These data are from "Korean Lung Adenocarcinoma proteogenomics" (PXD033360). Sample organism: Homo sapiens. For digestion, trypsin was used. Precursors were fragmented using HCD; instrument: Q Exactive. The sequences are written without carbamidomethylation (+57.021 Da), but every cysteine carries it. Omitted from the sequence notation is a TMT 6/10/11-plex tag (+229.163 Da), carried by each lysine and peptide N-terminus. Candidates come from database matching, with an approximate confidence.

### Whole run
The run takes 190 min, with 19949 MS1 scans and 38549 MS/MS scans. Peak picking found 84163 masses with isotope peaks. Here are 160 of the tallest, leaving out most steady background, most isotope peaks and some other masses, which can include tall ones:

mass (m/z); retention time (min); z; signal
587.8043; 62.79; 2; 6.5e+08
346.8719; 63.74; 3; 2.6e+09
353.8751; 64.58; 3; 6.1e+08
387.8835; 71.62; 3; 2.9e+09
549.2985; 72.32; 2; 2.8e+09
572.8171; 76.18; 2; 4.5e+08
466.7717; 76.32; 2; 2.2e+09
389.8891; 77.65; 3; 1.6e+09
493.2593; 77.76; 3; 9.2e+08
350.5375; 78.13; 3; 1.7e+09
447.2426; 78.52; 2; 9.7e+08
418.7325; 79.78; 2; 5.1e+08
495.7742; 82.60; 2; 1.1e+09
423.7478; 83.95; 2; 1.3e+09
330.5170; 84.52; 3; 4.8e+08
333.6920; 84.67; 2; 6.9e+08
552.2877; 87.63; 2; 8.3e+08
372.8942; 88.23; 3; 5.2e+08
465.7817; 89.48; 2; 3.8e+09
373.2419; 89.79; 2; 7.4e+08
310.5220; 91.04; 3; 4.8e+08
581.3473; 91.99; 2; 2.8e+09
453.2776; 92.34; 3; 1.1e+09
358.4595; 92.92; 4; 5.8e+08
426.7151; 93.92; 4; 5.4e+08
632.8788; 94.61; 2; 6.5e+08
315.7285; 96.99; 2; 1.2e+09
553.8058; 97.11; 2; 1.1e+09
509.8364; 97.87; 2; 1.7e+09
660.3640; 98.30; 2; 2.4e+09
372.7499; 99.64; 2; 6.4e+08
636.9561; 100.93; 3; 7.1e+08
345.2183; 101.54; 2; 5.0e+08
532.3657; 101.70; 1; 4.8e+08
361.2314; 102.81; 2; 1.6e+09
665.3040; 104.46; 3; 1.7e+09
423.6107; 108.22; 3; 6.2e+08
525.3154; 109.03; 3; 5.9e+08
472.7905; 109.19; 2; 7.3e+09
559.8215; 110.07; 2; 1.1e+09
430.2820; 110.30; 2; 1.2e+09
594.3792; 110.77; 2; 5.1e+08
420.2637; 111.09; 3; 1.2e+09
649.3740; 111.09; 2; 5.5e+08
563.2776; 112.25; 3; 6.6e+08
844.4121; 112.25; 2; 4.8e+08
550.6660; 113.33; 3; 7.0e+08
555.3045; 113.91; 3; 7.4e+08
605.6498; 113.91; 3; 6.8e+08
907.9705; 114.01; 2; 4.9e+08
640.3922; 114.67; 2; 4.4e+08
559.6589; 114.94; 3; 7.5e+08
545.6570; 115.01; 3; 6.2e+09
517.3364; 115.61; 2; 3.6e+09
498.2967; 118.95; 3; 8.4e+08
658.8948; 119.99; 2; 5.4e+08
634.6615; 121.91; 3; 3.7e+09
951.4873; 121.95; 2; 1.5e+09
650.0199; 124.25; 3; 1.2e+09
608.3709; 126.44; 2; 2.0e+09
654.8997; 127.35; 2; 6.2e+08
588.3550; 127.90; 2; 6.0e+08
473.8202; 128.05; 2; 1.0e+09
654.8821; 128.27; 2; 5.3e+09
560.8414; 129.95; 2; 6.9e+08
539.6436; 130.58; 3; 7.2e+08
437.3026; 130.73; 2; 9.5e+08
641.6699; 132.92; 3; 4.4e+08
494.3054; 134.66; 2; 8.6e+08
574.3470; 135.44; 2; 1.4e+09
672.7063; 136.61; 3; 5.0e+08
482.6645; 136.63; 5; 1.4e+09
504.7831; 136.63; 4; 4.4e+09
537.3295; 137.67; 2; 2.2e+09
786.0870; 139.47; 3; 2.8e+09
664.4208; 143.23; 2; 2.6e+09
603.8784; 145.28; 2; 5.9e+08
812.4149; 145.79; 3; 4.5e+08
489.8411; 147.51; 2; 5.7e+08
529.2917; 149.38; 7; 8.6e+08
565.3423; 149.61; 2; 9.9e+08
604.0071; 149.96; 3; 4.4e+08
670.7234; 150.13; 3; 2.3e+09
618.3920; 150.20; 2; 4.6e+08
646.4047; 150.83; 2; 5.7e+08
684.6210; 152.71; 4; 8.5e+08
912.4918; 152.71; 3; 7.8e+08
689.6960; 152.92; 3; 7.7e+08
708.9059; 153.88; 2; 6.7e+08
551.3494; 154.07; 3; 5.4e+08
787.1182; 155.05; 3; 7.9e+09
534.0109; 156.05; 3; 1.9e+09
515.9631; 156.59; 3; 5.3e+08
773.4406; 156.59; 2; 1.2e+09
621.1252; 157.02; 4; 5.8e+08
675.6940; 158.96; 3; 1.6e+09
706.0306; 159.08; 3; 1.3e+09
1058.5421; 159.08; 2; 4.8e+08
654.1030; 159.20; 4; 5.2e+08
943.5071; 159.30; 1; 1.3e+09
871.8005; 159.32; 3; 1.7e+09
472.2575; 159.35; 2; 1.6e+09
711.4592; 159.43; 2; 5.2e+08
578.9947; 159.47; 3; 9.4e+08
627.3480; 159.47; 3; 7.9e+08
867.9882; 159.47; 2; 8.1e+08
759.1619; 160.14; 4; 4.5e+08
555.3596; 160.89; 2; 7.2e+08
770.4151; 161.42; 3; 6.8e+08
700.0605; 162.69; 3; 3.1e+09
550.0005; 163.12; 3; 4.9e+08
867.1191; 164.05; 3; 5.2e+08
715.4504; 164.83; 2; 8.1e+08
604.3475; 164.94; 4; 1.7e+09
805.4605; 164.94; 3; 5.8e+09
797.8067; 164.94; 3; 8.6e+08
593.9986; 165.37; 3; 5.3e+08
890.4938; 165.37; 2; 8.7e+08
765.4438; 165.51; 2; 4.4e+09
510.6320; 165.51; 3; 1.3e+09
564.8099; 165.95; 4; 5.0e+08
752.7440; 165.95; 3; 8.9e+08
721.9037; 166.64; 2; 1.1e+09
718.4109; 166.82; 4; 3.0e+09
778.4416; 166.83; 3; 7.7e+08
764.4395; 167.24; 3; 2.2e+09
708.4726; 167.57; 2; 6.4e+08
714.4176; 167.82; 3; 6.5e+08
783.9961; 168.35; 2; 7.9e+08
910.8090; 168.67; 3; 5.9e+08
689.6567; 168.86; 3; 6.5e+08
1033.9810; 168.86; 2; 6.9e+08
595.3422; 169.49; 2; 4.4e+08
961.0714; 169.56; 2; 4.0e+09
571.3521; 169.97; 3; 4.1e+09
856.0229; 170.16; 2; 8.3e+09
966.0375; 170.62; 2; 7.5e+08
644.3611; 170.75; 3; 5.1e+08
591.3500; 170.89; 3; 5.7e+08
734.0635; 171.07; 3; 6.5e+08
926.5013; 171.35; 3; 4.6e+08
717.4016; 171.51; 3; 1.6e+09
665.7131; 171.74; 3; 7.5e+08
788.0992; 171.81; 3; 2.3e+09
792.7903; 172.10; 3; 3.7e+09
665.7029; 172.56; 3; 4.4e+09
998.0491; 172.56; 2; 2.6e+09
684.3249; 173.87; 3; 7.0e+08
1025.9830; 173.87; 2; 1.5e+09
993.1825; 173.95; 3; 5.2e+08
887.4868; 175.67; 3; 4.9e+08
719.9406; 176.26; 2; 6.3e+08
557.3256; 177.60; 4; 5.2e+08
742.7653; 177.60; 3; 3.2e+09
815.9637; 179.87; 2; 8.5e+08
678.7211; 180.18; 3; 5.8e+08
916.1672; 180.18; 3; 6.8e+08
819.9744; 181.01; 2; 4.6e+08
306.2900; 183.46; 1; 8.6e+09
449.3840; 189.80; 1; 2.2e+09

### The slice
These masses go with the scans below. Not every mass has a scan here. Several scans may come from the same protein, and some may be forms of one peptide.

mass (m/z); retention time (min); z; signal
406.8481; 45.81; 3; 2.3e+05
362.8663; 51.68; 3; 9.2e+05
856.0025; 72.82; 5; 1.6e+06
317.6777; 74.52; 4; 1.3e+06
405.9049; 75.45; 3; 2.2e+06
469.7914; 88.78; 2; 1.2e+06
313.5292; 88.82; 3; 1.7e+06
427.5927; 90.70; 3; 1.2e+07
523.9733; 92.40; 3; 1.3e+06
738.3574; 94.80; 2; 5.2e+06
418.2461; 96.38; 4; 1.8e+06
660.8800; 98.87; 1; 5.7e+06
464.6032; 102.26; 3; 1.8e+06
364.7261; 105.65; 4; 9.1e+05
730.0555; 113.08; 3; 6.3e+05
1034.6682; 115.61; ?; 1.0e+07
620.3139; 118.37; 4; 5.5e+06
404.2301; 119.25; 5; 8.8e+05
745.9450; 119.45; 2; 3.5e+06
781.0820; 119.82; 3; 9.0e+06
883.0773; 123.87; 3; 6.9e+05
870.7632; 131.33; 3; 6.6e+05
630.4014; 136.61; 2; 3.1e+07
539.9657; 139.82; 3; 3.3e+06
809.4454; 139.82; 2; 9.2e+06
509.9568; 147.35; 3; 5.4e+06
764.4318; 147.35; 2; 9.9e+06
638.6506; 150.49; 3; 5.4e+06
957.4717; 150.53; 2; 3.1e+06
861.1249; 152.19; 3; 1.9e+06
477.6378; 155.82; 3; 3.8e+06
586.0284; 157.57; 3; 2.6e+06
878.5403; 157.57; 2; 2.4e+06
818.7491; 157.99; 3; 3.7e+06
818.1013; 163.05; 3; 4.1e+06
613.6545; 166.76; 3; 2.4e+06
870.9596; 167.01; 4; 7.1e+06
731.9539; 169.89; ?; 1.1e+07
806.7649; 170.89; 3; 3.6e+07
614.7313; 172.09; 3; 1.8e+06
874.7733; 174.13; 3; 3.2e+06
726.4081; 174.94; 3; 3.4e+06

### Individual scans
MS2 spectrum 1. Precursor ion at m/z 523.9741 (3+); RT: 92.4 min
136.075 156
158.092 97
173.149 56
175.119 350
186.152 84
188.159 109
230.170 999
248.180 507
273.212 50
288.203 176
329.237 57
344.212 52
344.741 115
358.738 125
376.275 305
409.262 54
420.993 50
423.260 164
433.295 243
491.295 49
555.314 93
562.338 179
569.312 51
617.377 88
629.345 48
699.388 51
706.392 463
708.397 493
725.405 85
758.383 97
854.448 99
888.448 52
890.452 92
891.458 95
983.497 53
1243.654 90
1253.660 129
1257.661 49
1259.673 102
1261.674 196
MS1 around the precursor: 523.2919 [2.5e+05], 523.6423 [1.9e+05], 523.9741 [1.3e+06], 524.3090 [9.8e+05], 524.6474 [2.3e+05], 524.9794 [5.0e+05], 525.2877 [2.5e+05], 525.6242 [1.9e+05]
Peak annotations: 376.275 (y1) | 433.295 (y2) | 562.338 (y3) | 725.405 (y4) | 854.448 (y5) | 358.738 (b2^2) | 423.260 (b3^2) | 569.312 (b5^2) | 136.075 (Imm-Y) | 230.170 (cleaved tag)
Match: EKEYEGK
Probability correct: 0.90
Protein: BTB/POZ domain-containing protein KCTD4 (KCTD4, Q8WVF5)

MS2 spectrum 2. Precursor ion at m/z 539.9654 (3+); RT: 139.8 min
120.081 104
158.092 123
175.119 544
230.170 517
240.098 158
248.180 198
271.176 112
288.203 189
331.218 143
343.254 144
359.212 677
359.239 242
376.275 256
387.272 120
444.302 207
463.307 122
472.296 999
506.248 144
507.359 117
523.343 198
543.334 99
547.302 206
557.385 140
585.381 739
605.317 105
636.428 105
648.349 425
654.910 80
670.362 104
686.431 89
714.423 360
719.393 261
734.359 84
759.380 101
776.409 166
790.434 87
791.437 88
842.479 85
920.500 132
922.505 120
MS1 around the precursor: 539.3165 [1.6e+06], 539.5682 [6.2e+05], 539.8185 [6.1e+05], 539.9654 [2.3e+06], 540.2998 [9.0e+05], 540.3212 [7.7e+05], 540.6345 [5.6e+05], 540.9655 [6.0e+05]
Peak annotations: 175.119 (y1) | 288.203 (y2) | 387.272 (y3) | 547.302 (y4) | 648.349 (y5) | 776.409 (y6) | 359.212 (b1) | 472.296 (b2) | 585.381 (b3) | 714.423 (b4) | 842.479 (b5) | 158.092 (y1-NH3) | 271.176 (y2-NH3) | 759.380 (y6-NH3) | 331.218 (a1) | 444.302 (a2) | 557.385 (a3) | 686.431 (a4) | 230.170 (cleaved tag)
Match: ELLEQQTCVLR
Probability correct: 0.99
Protein: Envoplakin (EVPL, Q92817)

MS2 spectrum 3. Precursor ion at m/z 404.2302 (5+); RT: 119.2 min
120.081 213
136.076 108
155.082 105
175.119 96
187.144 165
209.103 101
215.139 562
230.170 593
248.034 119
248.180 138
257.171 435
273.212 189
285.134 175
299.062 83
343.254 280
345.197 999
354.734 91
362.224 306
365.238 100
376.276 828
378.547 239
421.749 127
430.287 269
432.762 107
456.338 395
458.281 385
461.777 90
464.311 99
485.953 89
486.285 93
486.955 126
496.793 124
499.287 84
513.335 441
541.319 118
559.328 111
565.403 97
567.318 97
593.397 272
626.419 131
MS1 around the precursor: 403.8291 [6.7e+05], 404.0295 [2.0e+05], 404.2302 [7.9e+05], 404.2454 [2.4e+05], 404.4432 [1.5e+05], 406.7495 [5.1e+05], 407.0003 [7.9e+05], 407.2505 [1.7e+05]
Peak annotations: no ion series assigned
Match: no peptide assigned

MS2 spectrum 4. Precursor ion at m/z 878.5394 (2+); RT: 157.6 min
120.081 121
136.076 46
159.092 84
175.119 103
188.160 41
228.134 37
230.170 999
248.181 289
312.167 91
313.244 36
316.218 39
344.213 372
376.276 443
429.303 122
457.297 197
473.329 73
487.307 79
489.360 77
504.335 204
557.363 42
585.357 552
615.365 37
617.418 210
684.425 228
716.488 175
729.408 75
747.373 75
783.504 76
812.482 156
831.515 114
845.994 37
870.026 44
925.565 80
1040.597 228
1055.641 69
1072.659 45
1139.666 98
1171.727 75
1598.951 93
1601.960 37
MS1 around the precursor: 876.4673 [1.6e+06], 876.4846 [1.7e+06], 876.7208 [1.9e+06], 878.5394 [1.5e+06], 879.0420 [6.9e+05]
Peak annotations: 376.276 (y1) | 504.335 (y2) | 617.418 (y3) | 716.488 (y4) | 831.515 (y5) | 1072.659 (y7) | 1171.727 (y8) | 344.213 (b1) | 457.297 (b2) | 585.357 (b3) | 684.425 (b4) | 812.482 (b5) | 925.565 (b6) | 1040.597 (b7) | 1139.666 (b8) | 487.307 (y2-NH3) | 1055.641 (y7-NH3) | 316.218 (a1) | 429.303 (a2) | 557.363 (a3) | 870.026 (parent-NH3^2) | 228.134 (internal-QV) | 230.170 (cleaved tag)
Match: NLQVQIDVLQK
Probability correct: 0.99
Protein: Envoplakin (EVPL, Q92817)

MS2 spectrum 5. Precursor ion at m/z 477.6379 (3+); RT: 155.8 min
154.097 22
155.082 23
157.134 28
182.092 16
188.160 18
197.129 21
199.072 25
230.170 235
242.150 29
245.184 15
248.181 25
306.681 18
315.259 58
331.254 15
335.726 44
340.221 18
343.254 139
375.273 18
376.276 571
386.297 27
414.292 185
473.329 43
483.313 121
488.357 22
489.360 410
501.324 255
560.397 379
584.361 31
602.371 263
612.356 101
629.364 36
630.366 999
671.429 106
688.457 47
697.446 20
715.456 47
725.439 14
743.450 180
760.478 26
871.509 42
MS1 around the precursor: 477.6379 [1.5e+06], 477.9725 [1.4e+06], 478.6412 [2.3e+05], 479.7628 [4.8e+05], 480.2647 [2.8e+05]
Peak annotations: 376.276 (y1) | 489.360 (y2) | 245.184 (y2^2) | 560.397 (y3) | 688.457 (y4) | 343.254 (b1) | 414.292 (b2) | 501.324 (b3) | 630.366 (b4) | 743.450 (b5) | 871.509 (b6) | 671.429 (y4-NH3) | 483.313 (b3-H2O) | 612.356 (b4-H2O) | 725.439 (b5-H2O) | 315.259 (a1) | 386.297 (a2) | 473.329 (a3) | 602.371 (a4) | 715.456 (a5) | 242.150 (internal-LQ) | 230.170 (cleaved tag)
Match: LASELQALK
Probability correct: 0.99
Protein: Envoplakin (EVPL, Q92817)

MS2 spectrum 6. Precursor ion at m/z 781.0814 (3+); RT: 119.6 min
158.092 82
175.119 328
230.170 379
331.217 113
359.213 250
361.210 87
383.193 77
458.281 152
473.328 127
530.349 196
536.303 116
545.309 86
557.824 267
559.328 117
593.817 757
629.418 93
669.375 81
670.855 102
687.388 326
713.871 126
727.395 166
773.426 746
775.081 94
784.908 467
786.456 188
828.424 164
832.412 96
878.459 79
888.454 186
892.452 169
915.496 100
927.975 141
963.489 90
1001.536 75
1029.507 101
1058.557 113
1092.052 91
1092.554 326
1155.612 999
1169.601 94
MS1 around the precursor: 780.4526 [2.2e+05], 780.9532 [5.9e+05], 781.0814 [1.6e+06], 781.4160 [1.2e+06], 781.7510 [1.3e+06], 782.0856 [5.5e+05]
Peak annotations: 175.119 (y1) | 773.426 (y7) | 888.454 (y8) | 1001.536 (y9) | 1058.557 (y10) | 1155.612 (y11) | 713.871 (y13^2) | 359.213 (b1) | 458.281 (b2) | 559.328 (b3) | 687.388 (b4) | 786.456 (b5) | 915.496 (b6) | 536.303 (b7^2) | 593.817 (b8^2) | 670.855 (b10^2) | 727.395 (b11^2) | 784.908 (b12^2) | 828.424 (b13^2) | 892.452 (b14^2) | 927.975 (b15^2) | 963.489 (b16^2) | 158.092 (y1-NH3) | 669.375 (b4-H2O) | 1169.601 (b8-NH3) | 331.217 (a1) | 775.081 (parent-H2O^3) | 383.193 (internal-DPGL) | 230.170 (cleaved tag)
Match: EVTQVERDPGLDSQAAQLR
Probability correct: 0.99
Protein: Envoplakin (EVPL, Q92817)

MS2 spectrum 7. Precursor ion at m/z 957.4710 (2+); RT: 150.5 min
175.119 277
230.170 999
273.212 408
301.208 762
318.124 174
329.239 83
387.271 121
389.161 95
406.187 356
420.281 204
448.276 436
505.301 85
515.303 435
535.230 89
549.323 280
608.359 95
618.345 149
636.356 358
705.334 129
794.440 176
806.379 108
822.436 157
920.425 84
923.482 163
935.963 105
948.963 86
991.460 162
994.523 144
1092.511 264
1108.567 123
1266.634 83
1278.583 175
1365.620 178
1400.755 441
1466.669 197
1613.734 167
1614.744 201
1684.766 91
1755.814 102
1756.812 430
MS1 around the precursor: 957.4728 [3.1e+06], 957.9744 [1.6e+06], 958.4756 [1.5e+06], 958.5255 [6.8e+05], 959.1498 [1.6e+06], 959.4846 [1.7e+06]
Peak annotations: 175.119 (y1) | 406.187 (y3) | 535.230 (y4) | 705.334 (y6) | 806.379 (y7) | 920.425 (y8) | 991.460 (y9) | 1092.511 (y10) | 1278.583 (y11) | 1365.620 (y12) | 1466.669 (y13) | 1613.734 (y14) | 301.208 (b1) | 448.276 (b2) | 549.323 (b3) | 636.356 (b4) | 822.436 (b5) | 923.482 (b6) | 994.523 (b7) | 1108.567 (b8) | 1266.634 (b10) | 318.124 (y2-NH3) | 389.161 (y3-NH3) | 618.345 (b4-H2O) | 273.212 (a1) | 420.281 (a2) | 608.359 (a4) | 794.440 (a5) | 948.963 (parent-NH3^2) | 230.170 (cleaved tag) | 1614.744 (y14 iso1)
Match: AFTSWTANTGIEACR
Probability correct: 0.99
Protein: Peroxisomal acyl-coenzyme A oxidase 1 (ACOX1, Q15067)

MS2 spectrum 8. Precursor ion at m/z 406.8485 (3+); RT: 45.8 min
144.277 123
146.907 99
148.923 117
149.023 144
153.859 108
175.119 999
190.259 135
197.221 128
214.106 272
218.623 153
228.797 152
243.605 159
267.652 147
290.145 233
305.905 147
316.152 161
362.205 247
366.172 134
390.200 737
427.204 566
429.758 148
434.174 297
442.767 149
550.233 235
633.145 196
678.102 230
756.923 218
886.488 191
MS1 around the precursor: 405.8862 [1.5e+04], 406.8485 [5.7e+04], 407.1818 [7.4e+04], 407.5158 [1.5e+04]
Peak annotations: 175.119 (y1) | 290.145 (y2) | 427.204 (y3) | 214.106 (y3^2) | 390.200 (b1) | 550.233 (b2) | 362.205 (a1)
Match: CCNQHDR
Probability correct: 0.95
Protein: Group XIIA secretory phospholipase A2 (PLA2G12A, Q9BZM1)

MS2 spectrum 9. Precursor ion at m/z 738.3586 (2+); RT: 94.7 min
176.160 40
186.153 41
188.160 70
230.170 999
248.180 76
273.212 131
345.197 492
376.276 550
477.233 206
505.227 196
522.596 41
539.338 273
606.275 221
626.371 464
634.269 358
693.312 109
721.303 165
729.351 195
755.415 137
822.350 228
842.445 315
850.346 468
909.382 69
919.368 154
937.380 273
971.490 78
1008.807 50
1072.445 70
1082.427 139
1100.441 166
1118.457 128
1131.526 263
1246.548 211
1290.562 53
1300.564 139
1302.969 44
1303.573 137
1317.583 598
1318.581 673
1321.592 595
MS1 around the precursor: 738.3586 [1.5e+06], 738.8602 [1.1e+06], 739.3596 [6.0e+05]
Peak annotations: 376.276 (y1) | 539.338 (y2) | 626.371 (y3) | 755.415 (y4) | 842.445 (y5) | 971.490 (y6) | 1131.526 (y7) | 345.197 (b1) | 505.227 (b2) | 634.269 (b3) | 721.303 (b4) | 850.346 (b5) | 937.380 (b6) | 1100.441 (b7) | 919.368 (b6-H2O) | 1082.427 (b7-H2O) | 477.233 (a2) | 606.275 (a3) | 693.312 (a4) | 822.350 (a5) | 909.382 (a6) | 1072.445 (a7) | 729.351 (parent-H2O^2) | 230.170 (cleaved tag)
Match: DCESESYK
Probability correct: 0.99
Protein: Isoform 8 of SUN domain-containing protein 1 (SUN1, O94901-9) (or a close relative)

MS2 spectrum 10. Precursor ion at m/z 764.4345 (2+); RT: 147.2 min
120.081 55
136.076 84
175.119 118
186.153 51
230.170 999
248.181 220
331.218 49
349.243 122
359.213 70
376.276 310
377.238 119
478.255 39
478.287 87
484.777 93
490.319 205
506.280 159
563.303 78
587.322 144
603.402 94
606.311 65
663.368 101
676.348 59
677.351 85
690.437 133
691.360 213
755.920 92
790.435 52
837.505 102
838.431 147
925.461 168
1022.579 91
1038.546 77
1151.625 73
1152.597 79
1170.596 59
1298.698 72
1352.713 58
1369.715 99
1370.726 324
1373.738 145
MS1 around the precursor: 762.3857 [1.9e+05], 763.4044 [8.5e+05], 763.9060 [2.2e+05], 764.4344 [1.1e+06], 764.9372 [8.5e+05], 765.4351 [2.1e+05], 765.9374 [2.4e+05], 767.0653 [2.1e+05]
Peak annotations: 376.276 (y1) | 490.319 (y2) | 603.402 (y3) | 690.437 (y4) | 837.505 (y5) | 1022.579 (y7) | 1151.625 (y8) | 377.238 (b1) | 506.280 (b2) | 563.303 (b3) | 691.360 (b4) | 838.431 (b5) | 925.461 (b6) | 1038.546 (b7) | 1152.597 (b8) | 349.243 (a1) | 478.287 (a2) | 663.368 (a4) | 755.920 (parent-NH3^2) | 120.081 (Imm-F) | 230.170 (cleaved tag)
Match: FEGQFSINK
Probability correct: 0.99
Protein: Endoplasmic reticulum-Golgi intermediate compartment protein 1 (ERGIC1, Q969X5)

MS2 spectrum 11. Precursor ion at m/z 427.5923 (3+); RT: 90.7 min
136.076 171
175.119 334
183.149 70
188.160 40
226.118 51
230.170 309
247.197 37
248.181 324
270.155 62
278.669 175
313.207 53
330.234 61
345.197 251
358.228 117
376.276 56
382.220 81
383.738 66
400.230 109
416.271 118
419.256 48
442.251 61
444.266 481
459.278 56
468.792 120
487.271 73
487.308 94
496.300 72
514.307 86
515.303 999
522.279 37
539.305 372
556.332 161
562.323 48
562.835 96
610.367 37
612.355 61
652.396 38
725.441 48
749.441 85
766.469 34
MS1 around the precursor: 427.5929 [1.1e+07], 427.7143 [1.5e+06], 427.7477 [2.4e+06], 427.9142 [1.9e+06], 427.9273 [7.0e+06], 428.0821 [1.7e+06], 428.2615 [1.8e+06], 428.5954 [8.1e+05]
Peak annotations: 175.119 (y1) | 459.278 (y3) | 556.332 (y4) | 278.669 (y4^2) | 766.469 (y6) | 383.738 (y6^2) | 419.256 (y7^2) | 468.792 (y8^2) | 345.197 (b1) | 444.266 (b2) | 515.303 (b3) | 612.355 (b4) | 725.441 (b5) | 313.207 (y2-H2O) | 442.251 (y3-NH3) | 539.305 (y4-NH3) | 270.155 (y4-NH3^2) | 749.441 (y6-NH3) | 416.271 (a2) | 487.308 (a3) | 226.118 (internal-PQ) | 382.220 (internal-PQR) | 230.170 (cleaved tag)
Match: DVAPLPQRR
Probability correct: 0.99
Protein: Envoplakin (EVPL, Q92817)

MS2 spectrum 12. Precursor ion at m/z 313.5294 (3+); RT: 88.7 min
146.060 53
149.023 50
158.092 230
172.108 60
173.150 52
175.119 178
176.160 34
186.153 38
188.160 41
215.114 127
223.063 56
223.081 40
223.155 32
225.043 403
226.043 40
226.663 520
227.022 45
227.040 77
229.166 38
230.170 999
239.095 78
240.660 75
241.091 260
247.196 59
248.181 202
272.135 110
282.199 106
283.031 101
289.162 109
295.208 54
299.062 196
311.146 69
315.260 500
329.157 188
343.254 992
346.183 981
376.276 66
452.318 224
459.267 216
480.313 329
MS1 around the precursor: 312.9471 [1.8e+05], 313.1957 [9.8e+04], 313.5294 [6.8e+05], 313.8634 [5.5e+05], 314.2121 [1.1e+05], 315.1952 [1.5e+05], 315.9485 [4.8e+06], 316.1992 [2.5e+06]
Peak annotations: 175.119 (y1) | 289.162 (y3) | 346.183 (y4) | 459.267 (y5) | 343.254 (b1) | 480.313 (b2) | 240.660 (b2^2) | 158.092 (y1-NH3) | 215.114 (y2-NH3) | 272.135 (y3-NH3) | 329.157 (y4-NH3) | 315.260 (a1) | 452.318 (a2) | 230.170 (cleaved tag)
Match: LHLGGGR
Probability correct: 0.98
Protein: Semaphorin-4C (SEMA4C, Q9C0C4)

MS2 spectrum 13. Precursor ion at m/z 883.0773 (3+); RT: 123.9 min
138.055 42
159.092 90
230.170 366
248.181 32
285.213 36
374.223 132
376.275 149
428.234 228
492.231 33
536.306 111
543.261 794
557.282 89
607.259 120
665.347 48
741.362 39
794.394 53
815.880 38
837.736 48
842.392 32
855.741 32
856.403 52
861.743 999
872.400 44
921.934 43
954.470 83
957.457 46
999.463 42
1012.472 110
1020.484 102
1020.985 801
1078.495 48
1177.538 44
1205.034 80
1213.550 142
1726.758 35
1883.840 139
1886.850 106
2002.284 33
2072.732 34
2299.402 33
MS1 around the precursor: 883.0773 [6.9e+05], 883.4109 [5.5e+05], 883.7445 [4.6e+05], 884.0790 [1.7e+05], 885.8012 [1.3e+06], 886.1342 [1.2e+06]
Peak annotations: 376.275 (y1) | 536.306 (y2) | 665.347 (y3) | 794.394 (y4) | 957.457 (y5) | 557.282 (y6^2) | 872.400 (y11^2) | 921.934 (y12^2) | 1020.985 (y14^2) | 1078.495 (y15^2) | 492.231 (b2) | 607.259 (b3) | 1726.758 (y11-NH3) | 1012.472 (y14-NH3^2) | 428.234 (b2-CH4SO) | 543.261 (b3-CH4SO) | 741.362 (b5-CH4SO) | 954.470 (b7-CH4SO) | 861.743 (parent-CH4SO^3) | 159.092 (Imm-W) | 230.170 (cleaved tag)
Match: M[Oxidation]DDPTVNWSNERYEECK
Probability correct: 0.99
Protein: Eukaryotic peptide chain release factor GTP-binding subunit ERF3A (GSPT1, P15170)

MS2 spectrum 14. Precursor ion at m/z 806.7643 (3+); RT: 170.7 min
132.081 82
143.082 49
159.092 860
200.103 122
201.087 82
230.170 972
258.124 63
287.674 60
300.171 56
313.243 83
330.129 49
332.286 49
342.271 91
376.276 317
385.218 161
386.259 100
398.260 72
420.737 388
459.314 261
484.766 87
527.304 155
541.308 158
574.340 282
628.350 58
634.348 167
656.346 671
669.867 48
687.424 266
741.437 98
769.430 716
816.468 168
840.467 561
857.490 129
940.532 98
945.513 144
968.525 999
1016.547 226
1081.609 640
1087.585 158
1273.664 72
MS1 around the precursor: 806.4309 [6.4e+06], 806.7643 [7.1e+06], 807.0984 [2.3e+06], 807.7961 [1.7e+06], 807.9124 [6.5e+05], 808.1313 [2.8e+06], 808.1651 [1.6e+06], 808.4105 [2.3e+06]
Peak annotations: 376.276 (y1) | 398.260 (b2) | 527.304 (b3) | 656.346 (b4) | 769.430 (b5) | 840.467 (b6) | 968.525 (b7) | 1081.609 (b8) | 459.314 (y2-CH4SO) | 574.340 (y3-CH4SO) | 687.424 (y4-CH4SO) | 816.468 (y5-CH4SO) | 945.513 (y6-CH4SO) | 1016.547 (y7-CH4SO) | 1087.585 (y8-CH4SO) | 1273.664 (y9-CH4SO) | 628.350 (a4) | 741.437 (a5) | 940.532 (a7) | 143.082 (internal-AA) | 200.103 (internal-AQ) | 201.087 (internal-AE) | 258.124 (internal-WA) | 300.171 (internal-LW) | 330.129 (internal-AEE) | 159.092 (Imm-W) | 230.170 (cleaved tag)
Match: PAEELAQLWAAEELDM[Oxidation]K
Probability correct: 0.90
Protein: Aminopeptidase B (RNPEP, Q9H4A4)

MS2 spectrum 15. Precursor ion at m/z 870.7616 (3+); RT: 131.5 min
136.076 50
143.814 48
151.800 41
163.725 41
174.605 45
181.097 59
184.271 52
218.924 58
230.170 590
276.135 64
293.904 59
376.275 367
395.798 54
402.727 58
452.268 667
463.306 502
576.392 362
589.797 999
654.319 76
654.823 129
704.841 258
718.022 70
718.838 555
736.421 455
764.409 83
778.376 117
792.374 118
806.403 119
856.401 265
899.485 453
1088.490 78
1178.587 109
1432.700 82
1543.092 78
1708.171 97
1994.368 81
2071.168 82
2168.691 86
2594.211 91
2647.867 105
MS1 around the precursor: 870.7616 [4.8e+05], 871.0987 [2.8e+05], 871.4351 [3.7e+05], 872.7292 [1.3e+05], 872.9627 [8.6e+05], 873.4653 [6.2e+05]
Peak annotations: 376.275 (y1) | 463.306 (y2) | 576.392 (y3) | 736.421 (y4) | 899.485 (y5) | 1432.700 (y9) | 452.268 (b4^2) | 1178.587 (b6) | 589.797 (b6^2) | 654.319 (b7^2) | 718.838 (b8^2) | 792.374 (b9^2) | 856.401 (b10^2) | 276.135 (internal-FQ) | 136.076 (Imm-Y) | 230.170 (cleaved tag)
Match: SKNDCDEEFQYCLSK
Probability correct: 0.99
Protein: Group XIIA secretory phospholipase A2 (PLA2G12A, Q9BZM1)

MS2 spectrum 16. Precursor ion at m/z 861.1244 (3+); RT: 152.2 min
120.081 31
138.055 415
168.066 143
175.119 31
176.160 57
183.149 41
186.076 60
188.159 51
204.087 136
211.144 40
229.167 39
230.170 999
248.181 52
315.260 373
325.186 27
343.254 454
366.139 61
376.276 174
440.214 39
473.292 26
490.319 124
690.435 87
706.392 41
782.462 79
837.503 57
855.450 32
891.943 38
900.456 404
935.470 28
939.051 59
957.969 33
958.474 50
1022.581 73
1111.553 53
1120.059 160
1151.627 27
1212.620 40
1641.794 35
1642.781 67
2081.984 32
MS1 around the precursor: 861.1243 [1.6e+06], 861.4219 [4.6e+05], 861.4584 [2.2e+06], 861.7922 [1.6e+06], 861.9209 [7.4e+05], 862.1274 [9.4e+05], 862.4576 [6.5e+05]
Relative to scan 10, the neutral mass is about 1053.50 Da heavier. Shared peaks include that scan's y1, y2, y4, y5, y7 and y8.
Peak annotations: 376.276 (y1) | 490.319 (y2) | 690.435 (y4) | 837.503 (y5) | 1022.581 (y7) | 1151.627 (y8) | 900.456 (y14^2) | 957.969 (y15^2) | 1120.059 (y18^2) | 343.254 (b1) | 782.462 (b5) | 473.292 (y2-NH3) | 891.943 (y14-NH3^2) | 1111.553 (y18-NH3^2) | 315.260 (a1) | 855.450 (parent-NH3^3) | 183.149 (internal-PL-CO) | 211.144 (internal-PL) | 325.186 (internal-PLN) | 440.214 (internal-PLNN[Deamidated]) | 120.081 (Imm-F) | 230.170 (cleaved tag) | 958.474 (y15^2 iso1)
Match: IPLNN[Deamidated]GAGCRFEGQFSINK
Probability correct: 0.98
Protein: Endoplasmic reticulum-Golgi intermediate compartment protein 1 (ERGIC1, Q969X5)

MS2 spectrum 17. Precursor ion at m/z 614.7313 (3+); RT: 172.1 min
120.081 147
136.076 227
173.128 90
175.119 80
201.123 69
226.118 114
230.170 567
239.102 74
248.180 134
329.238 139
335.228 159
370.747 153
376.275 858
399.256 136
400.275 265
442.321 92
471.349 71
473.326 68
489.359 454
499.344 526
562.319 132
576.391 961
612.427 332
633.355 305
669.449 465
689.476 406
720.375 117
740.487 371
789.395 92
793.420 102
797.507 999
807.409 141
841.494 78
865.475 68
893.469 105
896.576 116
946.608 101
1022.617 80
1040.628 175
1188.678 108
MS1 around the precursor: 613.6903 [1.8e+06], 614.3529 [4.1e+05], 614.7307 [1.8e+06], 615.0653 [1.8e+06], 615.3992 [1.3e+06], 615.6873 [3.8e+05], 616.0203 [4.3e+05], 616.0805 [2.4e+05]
Peak annotations: 376.275 (y1) | 489.359 (y2) | 576.391 (y3) | 689.476 (y4) | 946.608 (y7) | 329.238 (b1) | 400.275 (b2) | 499.344 (b3) | 612.427 (b4) | 669.449 (b5) | 740.487 (b6) | 797.507 (b7) | 896.576 (b8) | 1040.628 (b10) | 1022.617 (b10-H2O) | 471.349 (a3) | 173.128 (internal-IS-CO) | 201.123 (internal-IS) | 230.170 (cleaved tag)
Match: VAVIGAGVSGLISLK
Probability correct: 0.99
Protein: Flavin-containing monooxygenase 2 (FMO2, Q99518)

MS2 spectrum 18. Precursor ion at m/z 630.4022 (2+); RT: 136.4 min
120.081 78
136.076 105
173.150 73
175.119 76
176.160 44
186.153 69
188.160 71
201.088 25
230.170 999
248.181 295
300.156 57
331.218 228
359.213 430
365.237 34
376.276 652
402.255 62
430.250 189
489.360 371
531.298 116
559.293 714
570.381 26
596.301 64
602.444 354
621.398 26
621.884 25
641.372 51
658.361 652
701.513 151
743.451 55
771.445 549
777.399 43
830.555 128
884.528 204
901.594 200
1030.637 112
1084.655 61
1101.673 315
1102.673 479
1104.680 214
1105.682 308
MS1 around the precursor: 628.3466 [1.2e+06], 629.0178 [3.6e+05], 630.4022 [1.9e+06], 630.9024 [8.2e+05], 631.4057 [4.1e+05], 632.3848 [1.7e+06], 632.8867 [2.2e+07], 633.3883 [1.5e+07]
Peak annotations: 376.276 (y1) | 489.360 (y2) | 602.444 (y3) | 701.513 (y4) | 830.555 (y5) | 901.594 (y6) | 359.213 (b1) | 430.250 (b2) | 559.293 (b3) | 658.361 (b4) | 771.445 (b5) | 884.528 (b6) | 331.218 (a1) | 402.255 (a2) | 531.298 (a3) | 743.451 (a5) | 621.398 (parent-H2O^2) | 621.884 (parent-NH3^2) | 201.088 (internal-AE) | 300.156 (internal-AEV) | 230.170 (cleaved tag)
Match: EAEVLLK
Probability correct: 0.99
Protein: Envoplakin (EVPL, Q92817) (or a close relative)

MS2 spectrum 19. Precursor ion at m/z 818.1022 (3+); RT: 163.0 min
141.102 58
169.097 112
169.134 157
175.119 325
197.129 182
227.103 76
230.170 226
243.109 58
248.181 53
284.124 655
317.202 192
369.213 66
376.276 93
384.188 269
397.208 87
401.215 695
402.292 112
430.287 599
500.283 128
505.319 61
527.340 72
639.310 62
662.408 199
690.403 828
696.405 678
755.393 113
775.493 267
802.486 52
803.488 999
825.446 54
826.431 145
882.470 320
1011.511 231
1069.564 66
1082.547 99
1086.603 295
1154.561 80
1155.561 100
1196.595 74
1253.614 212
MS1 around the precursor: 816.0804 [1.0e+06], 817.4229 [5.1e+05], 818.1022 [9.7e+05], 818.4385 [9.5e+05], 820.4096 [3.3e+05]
Peak annotations: 175.119 (y1) | 401.215 (y3) | 500.283 (y4) | 696.405 (y6) | 825.446 (y7) | 882.470 (y8) | 1011.511 (y9) | 1082.547 (y10) | 1196.595 (y11) | 1253.614 (y12) | 317.202 (b1) | 430.287 (b2) | 527.340 (b3) | 690.403 (b4) | 803.488 (b5) | 1086.603 (b8) | 384.188 (y3-NH3) | 402.292 (a2) | 662.408 (a4) | 775.493 (a5) | 141.102 (internal-PA-CO) | 169.097 (internal-PA) | 169.134 (internal-PV-CO) | 197.129 (internal-PV) | 227.103 (internal-EP) | 243.109 (internal-GNA) | 284.124 (internal-PAD) | 397.208 (internal-LPAD) | 230.170 (cleaved tag)
Match: SLPYLPADIGNAEGEPVVPER
Probability correct: 0.99
Protein: Ganglioside-induced differentiation-associated protein 2 (GDAP2, Q9NXN4)

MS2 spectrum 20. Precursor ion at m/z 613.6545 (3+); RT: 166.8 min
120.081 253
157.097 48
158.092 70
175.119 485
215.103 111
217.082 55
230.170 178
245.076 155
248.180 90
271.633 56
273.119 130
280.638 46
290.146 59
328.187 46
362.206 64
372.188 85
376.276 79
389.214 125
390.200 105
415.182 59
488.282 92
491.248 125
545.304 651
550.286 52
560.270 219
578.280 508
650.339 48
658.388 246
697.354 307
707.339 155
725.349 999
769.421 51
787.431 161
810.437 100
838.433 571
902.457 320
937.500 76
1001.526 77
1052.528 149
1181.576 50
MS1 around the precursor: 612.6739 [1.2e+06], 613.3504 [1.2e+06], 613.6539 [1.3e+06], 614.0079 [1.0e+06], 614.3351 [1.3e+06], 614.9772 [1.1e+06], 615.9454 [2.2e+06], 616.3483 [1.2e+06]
Peak annotations: 175.119 (y1) | 290.146 (y2) | 389.214 (y3) | 488.282 (y4) | 545.304 (y5) | 658.388 (y6) | 787.431 (y7) | 902.457 (y8) | 1001.526 (y9) | 390.200 (b1) | 491.248 (b2) | 578.280 (b3) | 725.349 (b4) | 838.433 (b5) | 937.500 (b6) | 1052.528 (b7) | 1181.576 (b8) | 158.092 (y1-NH3) | 273.119 (y2-NH3) | 372.188 (y3-NH3) | 769.421 (y7-H2O) | 560.270 (b3-H2O) | 707.339 (b4-H2O) | 362.206 (a1) | 550.286 (a3) | 697.354 (a4) | 810.437 (a5) | 157.097 (internal-GV) | 215.103 (internal-VD) | 217.082 (internal-DE-CO) | 245.076 (internal-DE) | 328.187 (internal-LVD) | 415.182 (internal-DELG) | 120.081 (Imm-F) | 230.170 (cleaved tag)
Match: CTSFLVDELGVVDR
Probability correct: 0.99
Protein: Mitofusin-2 (MFN2, O95140)

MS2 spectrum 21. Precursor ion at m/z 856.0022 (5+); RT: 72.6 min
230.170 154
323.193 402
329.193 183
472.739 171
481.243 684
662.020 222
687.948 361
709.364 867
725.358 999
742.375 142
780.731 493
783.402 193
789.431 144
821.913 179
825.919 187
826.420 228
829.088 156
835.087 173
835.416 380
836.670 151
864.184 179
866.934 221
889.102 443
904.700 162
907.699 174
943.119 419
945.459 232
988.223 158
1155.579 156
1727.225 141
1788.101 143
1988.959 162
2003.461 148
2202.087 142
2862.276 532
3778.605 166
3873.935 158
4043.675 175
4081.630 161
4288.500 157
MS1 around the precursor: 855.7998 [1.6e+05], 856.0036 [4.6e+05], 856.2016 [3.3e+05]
Peak annotations: no ion series assigned
Match: not identified

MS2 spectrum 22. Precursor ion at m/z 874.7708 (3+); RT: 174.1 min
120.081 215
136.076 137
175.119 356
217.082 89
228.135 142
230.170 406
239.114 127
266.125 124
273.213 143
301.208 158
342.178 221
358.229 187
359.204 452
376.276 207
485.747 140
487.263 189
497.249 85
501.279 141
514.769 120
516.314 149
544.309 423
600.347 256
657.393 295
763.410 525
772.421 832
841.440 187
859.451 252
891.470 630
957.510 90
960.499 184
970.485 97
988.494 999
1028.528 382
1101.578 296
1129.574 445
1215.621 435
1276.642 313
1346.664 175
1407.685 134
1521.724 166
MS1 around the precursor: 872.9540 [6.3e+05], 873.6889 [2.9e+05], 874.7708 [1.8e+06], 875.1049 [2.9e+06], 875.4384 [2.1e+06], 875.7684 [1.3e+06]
Peak annotations: 175.119 (y1) | 359.204 (y3) | 487.263 (y4) | 600.347 (y5) | 763.410 (y6) | 891.470 (y7) | 1028.528 (y8) | 514.769 (y8^2) | 1129.574 (y9) | 1276.642 (y10) | 1407.685 (y11) | 1521.724 (y12) | 301.208 (b1) | 358.229 (b2) | 544.309 (b3) | 657.393 (b4) | 772.421 (b5) | 859.451 (b6) | 988.494 (b7) | 1101.578 (b8) | 1215.621 (b9) | 1346.664 (b10) | 342.178 (y3-NH3) | 841.440 (b6-H2O) | 970.485 (b7-H2O) | 273.213 (a1) | 516.314 (a3) | 960.499 (a7) | 217.082 (internal-SE) | 228.135 (internal-LN) | 239.114 (internal-TH) | 266.125 (internal-HQ) | 120.081 (Imm-F) | 136.076 (Imm-Y) | 230.170 (cleaved tag)
Match: AGWLDSELNMFTHQYLQPSR
Probability correct: 0.99
Protein: Mitofusin-2 (MFN2, O95140)

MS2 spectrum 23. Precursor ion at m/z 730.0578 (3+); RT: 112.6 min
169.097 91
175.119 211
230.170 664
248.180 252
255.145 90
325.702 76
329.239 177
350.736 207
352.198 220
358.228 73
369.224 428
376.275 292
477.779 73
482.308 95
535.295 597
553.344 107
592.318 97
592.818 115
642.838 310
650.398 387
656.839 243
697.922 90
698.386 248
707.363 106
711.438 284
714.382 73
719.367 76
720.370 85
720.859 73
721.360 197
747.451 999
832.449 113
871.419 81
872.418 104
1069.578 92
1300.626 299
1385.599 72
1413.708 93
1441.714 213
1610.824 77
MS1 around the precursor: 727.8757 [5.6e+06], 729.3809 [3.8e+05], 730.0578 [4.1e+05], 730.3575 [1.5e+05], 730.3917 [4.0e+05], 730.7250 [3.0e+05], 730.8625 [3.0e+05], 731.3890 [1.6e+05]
Peak annotations: 175.119 (y1) | 369.224 (y3) | 482.308 (y4) | 553.344 (y5) | 650.398 (y6) | 325.702 (y6^2) | 747.451 (y7) | 477.779 (b6^2) | 1069.578 (b7) | 535.295 (b7^2) | 592.318 (b8^2) | 656.839 (b9^2) | 1441.714 (b10) | 721.360 (b10^2) | 255.145 (y2-NH3) | 352.198 (y3-NH3) | 711.438 (b4-NH3) | 1413.708 (a10) | 169.097 (internal-PA) | 230.170 (cleaved tag) | 592.818 (b8^2 iso1)
Match: RQTLPEDNEEPPALPPR
Probability correct: 0.98
Protein: Hematopoietic lineage cell-specific protein (HCLS1, P14317)

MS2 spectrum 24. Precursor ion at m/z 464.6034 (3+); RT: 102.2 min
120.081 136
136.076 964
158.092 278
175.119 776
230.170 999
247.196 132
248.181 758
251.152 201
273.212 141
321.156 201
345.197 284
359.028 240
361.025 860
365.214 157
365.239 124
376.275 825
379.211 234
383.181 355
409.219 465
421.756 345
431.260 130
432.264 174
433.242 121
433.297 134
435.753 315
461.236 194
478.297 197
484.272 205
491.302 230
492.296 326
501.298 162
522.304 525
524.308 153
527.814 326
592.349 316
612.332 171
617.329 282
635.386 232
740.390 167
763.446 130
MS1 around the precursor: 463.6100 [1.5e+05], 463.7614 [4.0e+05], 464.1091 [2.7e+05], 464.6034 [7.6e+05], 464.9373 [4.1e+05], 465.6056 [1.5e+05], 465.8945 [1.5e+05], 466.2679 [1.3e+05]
Peak annotations: 175.119 (y1) | 409.219 (y3) | 522.304 (y4) | 635.386 (y5) | 763.446 (y6) | 524.308 (y8^2) | 345.197 (b1) | 501.298 (b2) | 251.152 (b2^2) | 379.211 (b4^2) | 435.753 (b5^2) | 492.296 (b6^2) | 527.814 (b7^2) | 158.092 (y1-NH3) | 321.156 (y2-NH3) | 484.272 (b2-NH3) | 612.332 (b3-NH3) | 740.390 (b4-NH3) | 136.076 (Imm-Y) | 230.170 (cleaved tag)
Match: DRQQLLAYR
Probability correct: 0.99
Protein: Spermatogenesis-defective protein 39 homolog (VIPAS39, Q9H9C1)

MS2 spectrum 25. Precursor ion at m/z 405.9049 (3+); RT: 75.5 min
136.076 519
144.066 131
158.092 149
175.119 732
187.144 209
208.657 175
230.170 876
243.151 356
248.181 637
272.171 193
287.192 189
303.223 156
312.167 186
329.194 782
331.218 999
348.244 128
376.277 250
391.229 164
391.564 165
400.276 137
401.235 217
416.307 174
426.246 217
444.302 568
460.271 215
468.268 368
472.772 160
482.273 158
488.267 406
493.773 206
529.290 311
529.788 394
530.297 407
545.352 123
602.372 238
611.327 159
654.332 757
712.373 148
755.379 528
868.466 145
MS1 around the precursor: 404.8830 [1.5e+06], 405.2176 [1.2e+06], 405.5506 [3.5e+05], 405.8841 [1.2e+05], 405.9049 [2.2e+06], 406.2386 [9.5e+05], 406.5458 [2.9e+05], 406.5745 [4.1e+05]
Peak annotations: 175.119 (y1) | 272.171 (y2) | 329.194 (y3) | 243.151 (y4^2) | 331.218 (b1) | 444.302 (b2) | 545.352 (b3) | 602.372 (b4) | 472.772 (b7^2) | 158.092 (y1-NH3) | 312.167 (y3-NH3) | 468.268 (y4-NH3) | 654.332 (y6-NH3) | 755.379 (y7-NH3) | 868.466 (y8-NH3) | 303.223 (a1) | 416.307 (a2) | 230.170 (cleaved tag)
Match: TITGERGPR
Probability correct: 0.99
Protein: Zinc finger protein with KRAB and SCAN domains 1 (ZKSCAN1, P17029)

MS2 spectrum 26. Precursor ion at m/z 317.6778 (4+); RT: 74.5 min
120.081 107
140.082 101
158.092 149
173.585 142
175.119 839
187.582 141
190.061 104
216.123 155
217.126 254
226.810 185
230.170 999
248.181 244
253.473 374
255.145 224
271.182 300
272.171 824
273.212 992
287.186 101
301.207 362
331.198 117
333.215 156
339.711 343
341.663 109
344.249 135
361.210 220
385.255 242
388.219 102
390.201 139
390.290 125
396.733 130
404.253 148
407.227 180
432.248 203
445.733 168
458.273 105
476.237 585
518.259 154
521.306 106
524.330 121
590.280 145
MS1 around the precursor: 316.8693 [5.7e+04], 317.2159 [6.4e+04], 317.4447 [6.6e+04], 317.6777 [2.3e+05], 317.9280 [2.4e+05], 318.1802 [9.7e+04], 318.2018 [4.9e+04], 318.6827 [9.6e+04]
Peak annotations: 175.119 (y1) | 272.171 (y2) | 385.255 (y3) | 271.182 (y4^2) | 339.711 (y5^2) | 226.810 (y5^3) | 396.733 (y6^2) | 361.210 (b1) | 476.237 (b2) | 590.280 (b3) | 158.092 (y1-NH3) | 255.145 (y2-NH3) | 524.330 (y4-NH3) | 331.198 (y5-NH3^2) | 388.219 (y6-NH3^2) | 445.733 (y7-NH3^2) | 333.215 (a1) | 230.170 (cleaved tag)
Match: MDNHRIPR
Probability correct: 0.99
Protein: Peroxisomal acyl-coenzyme A oxidase 1 (ACOX1, Q15067)

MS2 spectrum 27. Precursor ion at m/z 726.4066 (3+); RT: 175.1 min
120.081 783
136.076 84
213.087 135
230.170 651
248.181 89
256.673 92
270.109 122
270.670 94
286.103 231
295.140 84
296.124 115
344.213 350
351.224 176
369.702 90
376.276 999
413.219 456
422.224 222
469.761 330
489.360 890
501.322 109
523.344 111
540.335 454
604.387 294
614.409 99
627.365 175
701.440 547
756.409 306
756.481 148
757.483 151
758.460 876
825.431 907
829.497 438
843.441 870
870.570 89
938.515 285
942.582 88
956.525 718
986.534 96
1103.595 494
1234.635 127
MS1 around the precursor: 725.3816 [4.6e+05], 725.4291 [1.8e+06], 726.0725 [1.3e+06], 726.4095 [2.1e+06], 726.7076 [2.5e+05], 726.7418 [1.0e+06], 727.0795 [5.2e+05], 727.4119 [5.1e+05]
Peak annotations: 376.276 (y1) | 489.360 (y2) | 604.387 (y3) | 701.440 (y4) | 351.224 (y4^2) | 758.460 (y5) | 829.497 (y6) | 942.582 (y7) | 344.213 (b1) | 540.335 (b3) | 627.365 (b4) | 756.409 (b5) | 843.441 (b6) | 956.525 (b7) | 1103.595 (b8) | 1234.635 (b9) | 825.431 (b6-H2O) | 938.515 (b7-H2O) | 213.087 (internal-PD) | 270.109 (internal-GPD) | 120.081 (Imm-F) | 230.170 (cleaved tag)
Match: NPVSESIFMLAGPDLK with an M+1 precursor
Probability correct: 0.99
Protein: Ganglioside-induced differentiation-associated protein 2 (GDAP2, Q9NXN4)

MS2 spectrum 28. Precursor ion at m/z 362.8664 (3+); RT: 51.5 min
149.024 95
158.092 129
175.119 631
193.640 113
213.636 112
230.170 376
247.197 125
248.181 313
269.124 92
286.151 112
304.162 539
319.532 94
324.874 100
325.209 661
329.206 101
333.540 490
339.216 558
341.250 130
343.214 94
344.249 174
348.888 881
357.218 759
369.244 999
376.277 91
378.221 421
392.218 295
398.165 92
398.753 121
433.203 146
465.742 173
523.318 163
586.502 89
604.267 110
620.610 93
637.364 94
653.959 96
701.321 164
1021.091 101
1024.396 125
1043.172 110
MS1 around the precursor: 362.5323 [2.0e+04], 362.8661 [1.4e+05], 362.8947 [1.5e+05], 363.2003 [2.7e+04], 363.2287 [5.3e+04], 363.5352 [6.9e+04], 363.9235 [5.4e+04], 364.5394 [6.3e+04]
Peak annotations: 175.119 (y1) | 304.162 (y2) | 433.203 (y3) | 604.267 (y5) | 701.321 (y6) | 193.640 (b1^2) | 392.218 (b5^2) | 158.092 (y1-NH3) | 286.151 (y2-H2O) | 523.318 (b3-NH3) | 637.364 (b4-NH3) | 269.124 (internal-PGN) | 398.165 (internal-PGNE) | 230.170 (cleaved tag)
Match: RPGNEER
Probability correct: 0.99
Protein: GTPase-activating protein and VPS9 domain-containing protein 1 (GAPVD1, Q14C86)

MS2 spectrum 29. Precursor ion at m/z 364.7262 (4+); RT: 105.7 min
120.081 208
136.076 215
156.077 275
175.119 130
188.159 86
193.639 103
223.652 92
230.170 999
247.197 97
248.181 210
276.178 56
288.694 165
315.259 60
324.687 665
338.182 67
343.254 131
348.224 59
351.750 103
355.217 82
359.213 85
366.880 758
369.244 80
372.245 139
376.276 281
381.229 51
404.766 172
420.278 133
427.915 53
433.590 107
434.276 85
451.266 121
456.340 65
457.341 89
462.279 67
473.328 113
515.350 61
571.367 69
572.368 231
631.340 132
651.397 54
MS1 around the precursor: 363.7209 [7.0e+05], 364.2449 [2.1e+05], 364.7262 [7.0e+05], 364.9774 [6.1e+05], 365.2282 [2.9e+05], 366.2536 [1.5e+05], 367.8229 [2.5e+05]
Peak annotations: 376.276 (y1) | 348.224 (y3^2) | 404.766 (y4^2) | 462.279 (y5^2) | 193.639 (b1^2) | 324.687 (b3^2) | 381.229 (b4^2) | 515.350 (y2-NH3) | 631.340 (b3-NH3) | 120.081 (Imm-F) | 136.076 (Imm-Y) | 230.170 (cleaved tag)
Match: RFDIYRK
Probability correct: 0.99
Protein: Endoplasmic reticulum-Golgi intermediate compartment protein 1 (ERGIC1, Q969X5)

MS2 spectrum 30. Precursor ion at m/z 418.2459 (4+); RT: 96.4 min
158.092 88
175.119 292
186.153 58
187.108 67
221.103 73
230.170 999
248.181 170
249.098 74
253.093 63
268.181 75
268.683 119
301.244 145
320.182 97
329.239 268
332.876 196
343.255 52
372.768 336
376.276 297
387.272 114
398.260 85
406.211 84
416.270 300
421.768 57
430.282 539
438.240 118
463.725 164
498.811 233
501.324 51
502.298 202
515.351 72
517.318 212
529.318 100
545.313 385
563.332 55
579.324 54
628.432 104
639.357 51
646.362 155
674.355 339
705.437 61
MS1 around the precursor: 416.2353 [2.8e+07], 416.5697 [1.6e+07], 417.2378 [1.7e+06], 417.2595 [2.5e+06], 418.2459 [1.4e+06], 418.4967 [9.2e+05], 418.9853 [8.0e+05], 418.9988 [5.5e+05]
Peak annotations: 376.276 (y1) | 372.768 (y4^2) | 430.282 (y5^2) | 498.811 (y6^2) | 332.876 (y6^3) | 563.332 (y7^2) | 329.239 (b1) | 416.270 (b2) | 545.313 (b3) | 674.355 (b4) | 406.211 (b5^2) | 463.725 (b6^2) | 515.351 (y2-NH3) | 628.432 (y3-NH3) | 421.768 (y5-NH3^2) | 398.260 (b2-H2O) | 301.244 (a1) | 517.318 (a3) | 646.362 (a4) | 253.093 (internal-HD) | 230.170 (cleaved tag)
Match: VSEEHDVLRK
Probability correct: 0.99
Protein: Hematopoietic lineage cell-specific protein (HCLS1, P14317)

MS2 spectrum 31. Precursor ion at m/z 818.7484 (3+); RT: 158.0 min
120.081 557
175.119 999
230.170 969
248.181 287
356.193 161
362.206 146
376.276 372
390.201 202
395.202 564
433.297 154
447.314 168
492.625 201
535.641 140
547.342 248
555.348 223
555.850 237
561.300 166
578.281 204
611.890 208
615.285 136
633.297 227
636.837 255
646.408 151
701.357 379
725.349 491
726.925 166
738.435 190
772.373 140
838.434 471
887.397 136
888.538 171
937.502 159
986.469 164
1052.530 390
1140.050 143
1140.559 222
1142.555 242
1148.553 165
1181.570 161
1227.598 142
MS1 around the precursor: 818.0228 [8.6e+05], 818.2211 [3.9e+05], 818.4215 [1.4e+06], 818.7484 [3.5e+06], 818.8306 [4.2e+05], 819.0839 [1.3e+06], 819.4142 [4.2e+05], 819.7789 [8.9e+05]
Peak annotations: 175.119 (y1) | 633.297 (y6) | 395.202 (y7^2) | 636.837 (y12^2) | 701.357 (y13^2) | 390.201 (b1) | 578.281 (b3) | 725.349 (b4) | 838.434 (b5) | 937.502 (b6) | 1052.530 (b7) | 1181.570 (b8) | 615.285 (y6-H2O) | 772.373 (y7-NH3) | 887.397 (y8-NH3) | 986.469 (y9-NH3) | 1142.555 (y11-NH3) | 362.206 (a1) | 120.081 (Imm-F) | 230.170 (cleaved tag)
Match: CTSFLVDELGVVDRSQAGDR with an M+1 precursor
Probability correct: 0.99
Protein: Mitofusin-2 (MFN2, O95140)

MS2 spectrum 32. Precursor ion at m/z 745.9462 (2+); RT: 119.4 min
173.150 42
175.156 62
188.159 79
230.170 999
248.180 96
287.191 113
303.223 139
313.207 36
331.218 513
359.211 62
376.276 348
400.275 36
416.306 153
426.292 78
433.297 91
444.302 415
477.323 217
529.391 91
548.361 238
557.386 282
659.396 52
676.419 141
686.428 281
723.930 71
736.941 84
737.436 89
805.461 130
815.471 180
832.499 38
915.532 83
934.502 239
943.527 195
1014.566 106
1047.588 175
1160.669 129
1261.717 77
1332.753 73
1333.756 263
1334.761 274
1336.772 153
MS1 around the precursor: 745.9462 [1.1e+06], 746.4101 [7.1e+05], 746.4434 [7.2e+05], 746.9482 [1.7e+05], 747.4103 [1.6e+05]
Peak annotations: 376.276 (y1) | 477.323 (y2) | 548.361 (y3) | 676.419 (y4) | 805.461 (y5) | 934.502 (y6) | 1047.588 (y7) | 1160.669 (y8) | 331.218 (b1) | 444.302 (b2) | 557.386 (b3) | 686.428 (b4) | 815.471 (b5) | 943.527 (b6) | 1014.566 (b7) | 659.396 (y4-NH3) | 426.292 (b2-H2O) | 303.223 (a1) | 416.306 (a2) | 529.391 (a3) | 915.532 (a6) | 736.941 (parent-H2O^2) | 737.436 (parent-NH3^2) | 230.170 (cleaved tag)
Match: TIIEEQATK
Probability correct: 0.99
Protein: Nuclear receptor-binding factor 2 (NRBF2, Q96F24)

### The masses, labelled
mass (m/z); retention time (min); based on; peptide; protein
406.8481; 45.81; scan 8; CCNQHDR; PLA2G12A
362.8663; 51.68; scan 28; RPGNEER; GAPVD1
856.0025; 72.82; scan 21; unassigned; -
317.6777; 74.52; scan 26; MDNHRIPR; ACOX1
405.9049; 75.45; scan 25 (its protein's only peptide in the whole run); TITGERGPR; ZKSCAN1 (rests on one peptide)
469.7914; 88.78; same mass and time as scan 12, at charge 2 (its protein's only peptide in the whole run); LHLGGGR; SEMA4C (rests on one peptide)
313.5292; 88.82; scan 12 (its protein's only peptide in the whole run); LHLGGGR; SEMA4C (rests on one peptide)
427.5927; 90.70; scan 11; DVAPLPQRR; EVPL
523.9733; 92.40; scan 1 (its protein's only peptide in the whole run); EKEYEGK; KCTD4 (rests on one peptide)
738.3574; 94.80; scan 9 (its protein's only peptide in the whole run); DCESESYK; SUN1 (or a close relative) (rests on one peptide)
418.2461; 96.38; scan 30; VSEEHDVLRK; HCLS1
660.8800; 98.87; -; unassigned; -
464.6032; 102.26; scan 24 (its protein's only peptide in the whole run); DRQQLLAYR; VIPAS39 (rests on one peptide)
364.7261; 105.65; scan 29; RFDIYRK; ERGIC1
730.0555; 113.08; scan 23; RQTLPEDNEEPPALPPR; HCLS1
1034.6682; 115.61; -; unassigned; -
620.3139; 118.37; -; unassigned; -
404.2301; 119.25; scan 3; unassigned; -
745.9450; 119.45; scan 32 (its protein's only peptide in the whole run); TIIEEQATK; NRBF2 (rests on one peptide)
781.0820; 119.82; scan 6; EVTQVERDPGLDSQAAQLR; EVPL
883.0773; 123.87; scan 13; M[Oxidation]DDPTVNWSNERYEECK; GSPT1
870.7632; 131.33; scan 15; SKNDCDEEFQYCLSK; PLA2G12A
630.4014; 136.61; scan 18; EAEVLLK; EVPL (or a close relative)
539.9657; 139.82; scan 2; ELLEQQTCVLR; EVPL
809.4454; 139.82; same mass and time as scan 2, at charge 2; ELLEQQTCVLR; EVPL
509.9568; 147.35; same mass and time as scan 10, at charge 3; FEGQFSINK; ERGIC1
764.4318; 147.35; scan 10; FEGQFSINK; ERGIC1
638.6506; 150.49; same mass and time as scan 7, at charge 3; AFTSWTANTGIEACR; ACOX1
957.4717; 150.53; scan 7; AFTSWTANTGIEACR; ACOX1
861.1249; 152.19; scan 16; IPLNN[Deamidated]GAGCRFEGQFSINK; ERGIC1
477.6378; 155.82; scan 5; LASELQALK; EVPL
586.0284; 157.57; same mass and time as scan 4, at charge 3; NLQVQIDVLQK; EVPL
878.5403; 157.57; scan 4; NLQVQIDVLQK; EVPL
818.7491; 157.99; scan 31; CTSFLVDELGVVDRSQAGDR with an M+1 precursor; MFN2
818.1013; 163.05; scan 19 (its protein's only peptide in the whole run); SLPYLPADIGNAEGEPVVPER; GDAP2 (rests on one peptide)
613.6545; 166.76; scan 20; CTSFLVDELGVVDR; MFN2
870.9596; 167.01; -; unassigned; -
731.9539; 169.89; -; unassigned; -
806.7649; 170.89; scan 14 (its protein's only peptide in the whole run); PAEELAQLWAAEELDM[Oxidation]K; RNPEP (rests on one peptide)
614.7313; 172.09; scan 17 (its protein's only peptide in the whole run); VAVIGAGVSGLISLK; FMO2 (rests on one peptide)
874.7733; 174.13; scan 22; AGWLDSELNMFTHQYLQPSR; MFN2
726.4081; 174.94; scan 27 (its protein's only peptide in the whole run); NPVSESIFMLAGPDLK with an M+1 precursor; GDAP2 (rests on one peptide)

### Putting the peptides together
- Scans 2, 4, 5, 6, 11 and 18: 6 peptides of Envoplakin (EVPL, Q92817). These scans cover residues 89-95, 401-409, 481-489, 681-691, 1018-1036 and 1501-1511 of its 2033 residues. 1 of the peptides could also come from a close relative.
- Scans 7 and 26: 2 peptides of Peroxisomal acyl-coenzyme A oxidase 1 (ACOX1, Q15067). These scans cover residues 242-249 and 379-393 of its 660 residues.
- Scans 8 and 15: 2 peptides of Group XIIA secretory phospholipase A2 (PLA2G12A, Q9BZM1). These scans cover residues 106-112 and 120-134 of its 189 residues.
- Scans 10, 16 and 29: 3 peptides of Endoplasmic reticulum-Golgi intermediate compartment protein 1 (ERGIC1, Q969X5). These scans cover residues 7-13 and 107-125 of its 290 residues.
- Scans 19 and 27: 2 peptides of Ganglioside-induced differentiation-associated protein 2 (GDAP2, Q9NXN4). These scans cover residues 83-98 and 233-253 of its 497 residues.
- Scans 20, 22 and 31: 3 peptides of Mitofusin-2 (MFN2, O95140). These scans cover residues 281-300 and 738-757 of its 757 residues.
- Scans 23 and 30: 2 peptides of Hematopoietic lineage cell-specific protein (HCLS1, P14317). These scans cover residues 61-70 and 331-347 of its 486 residues.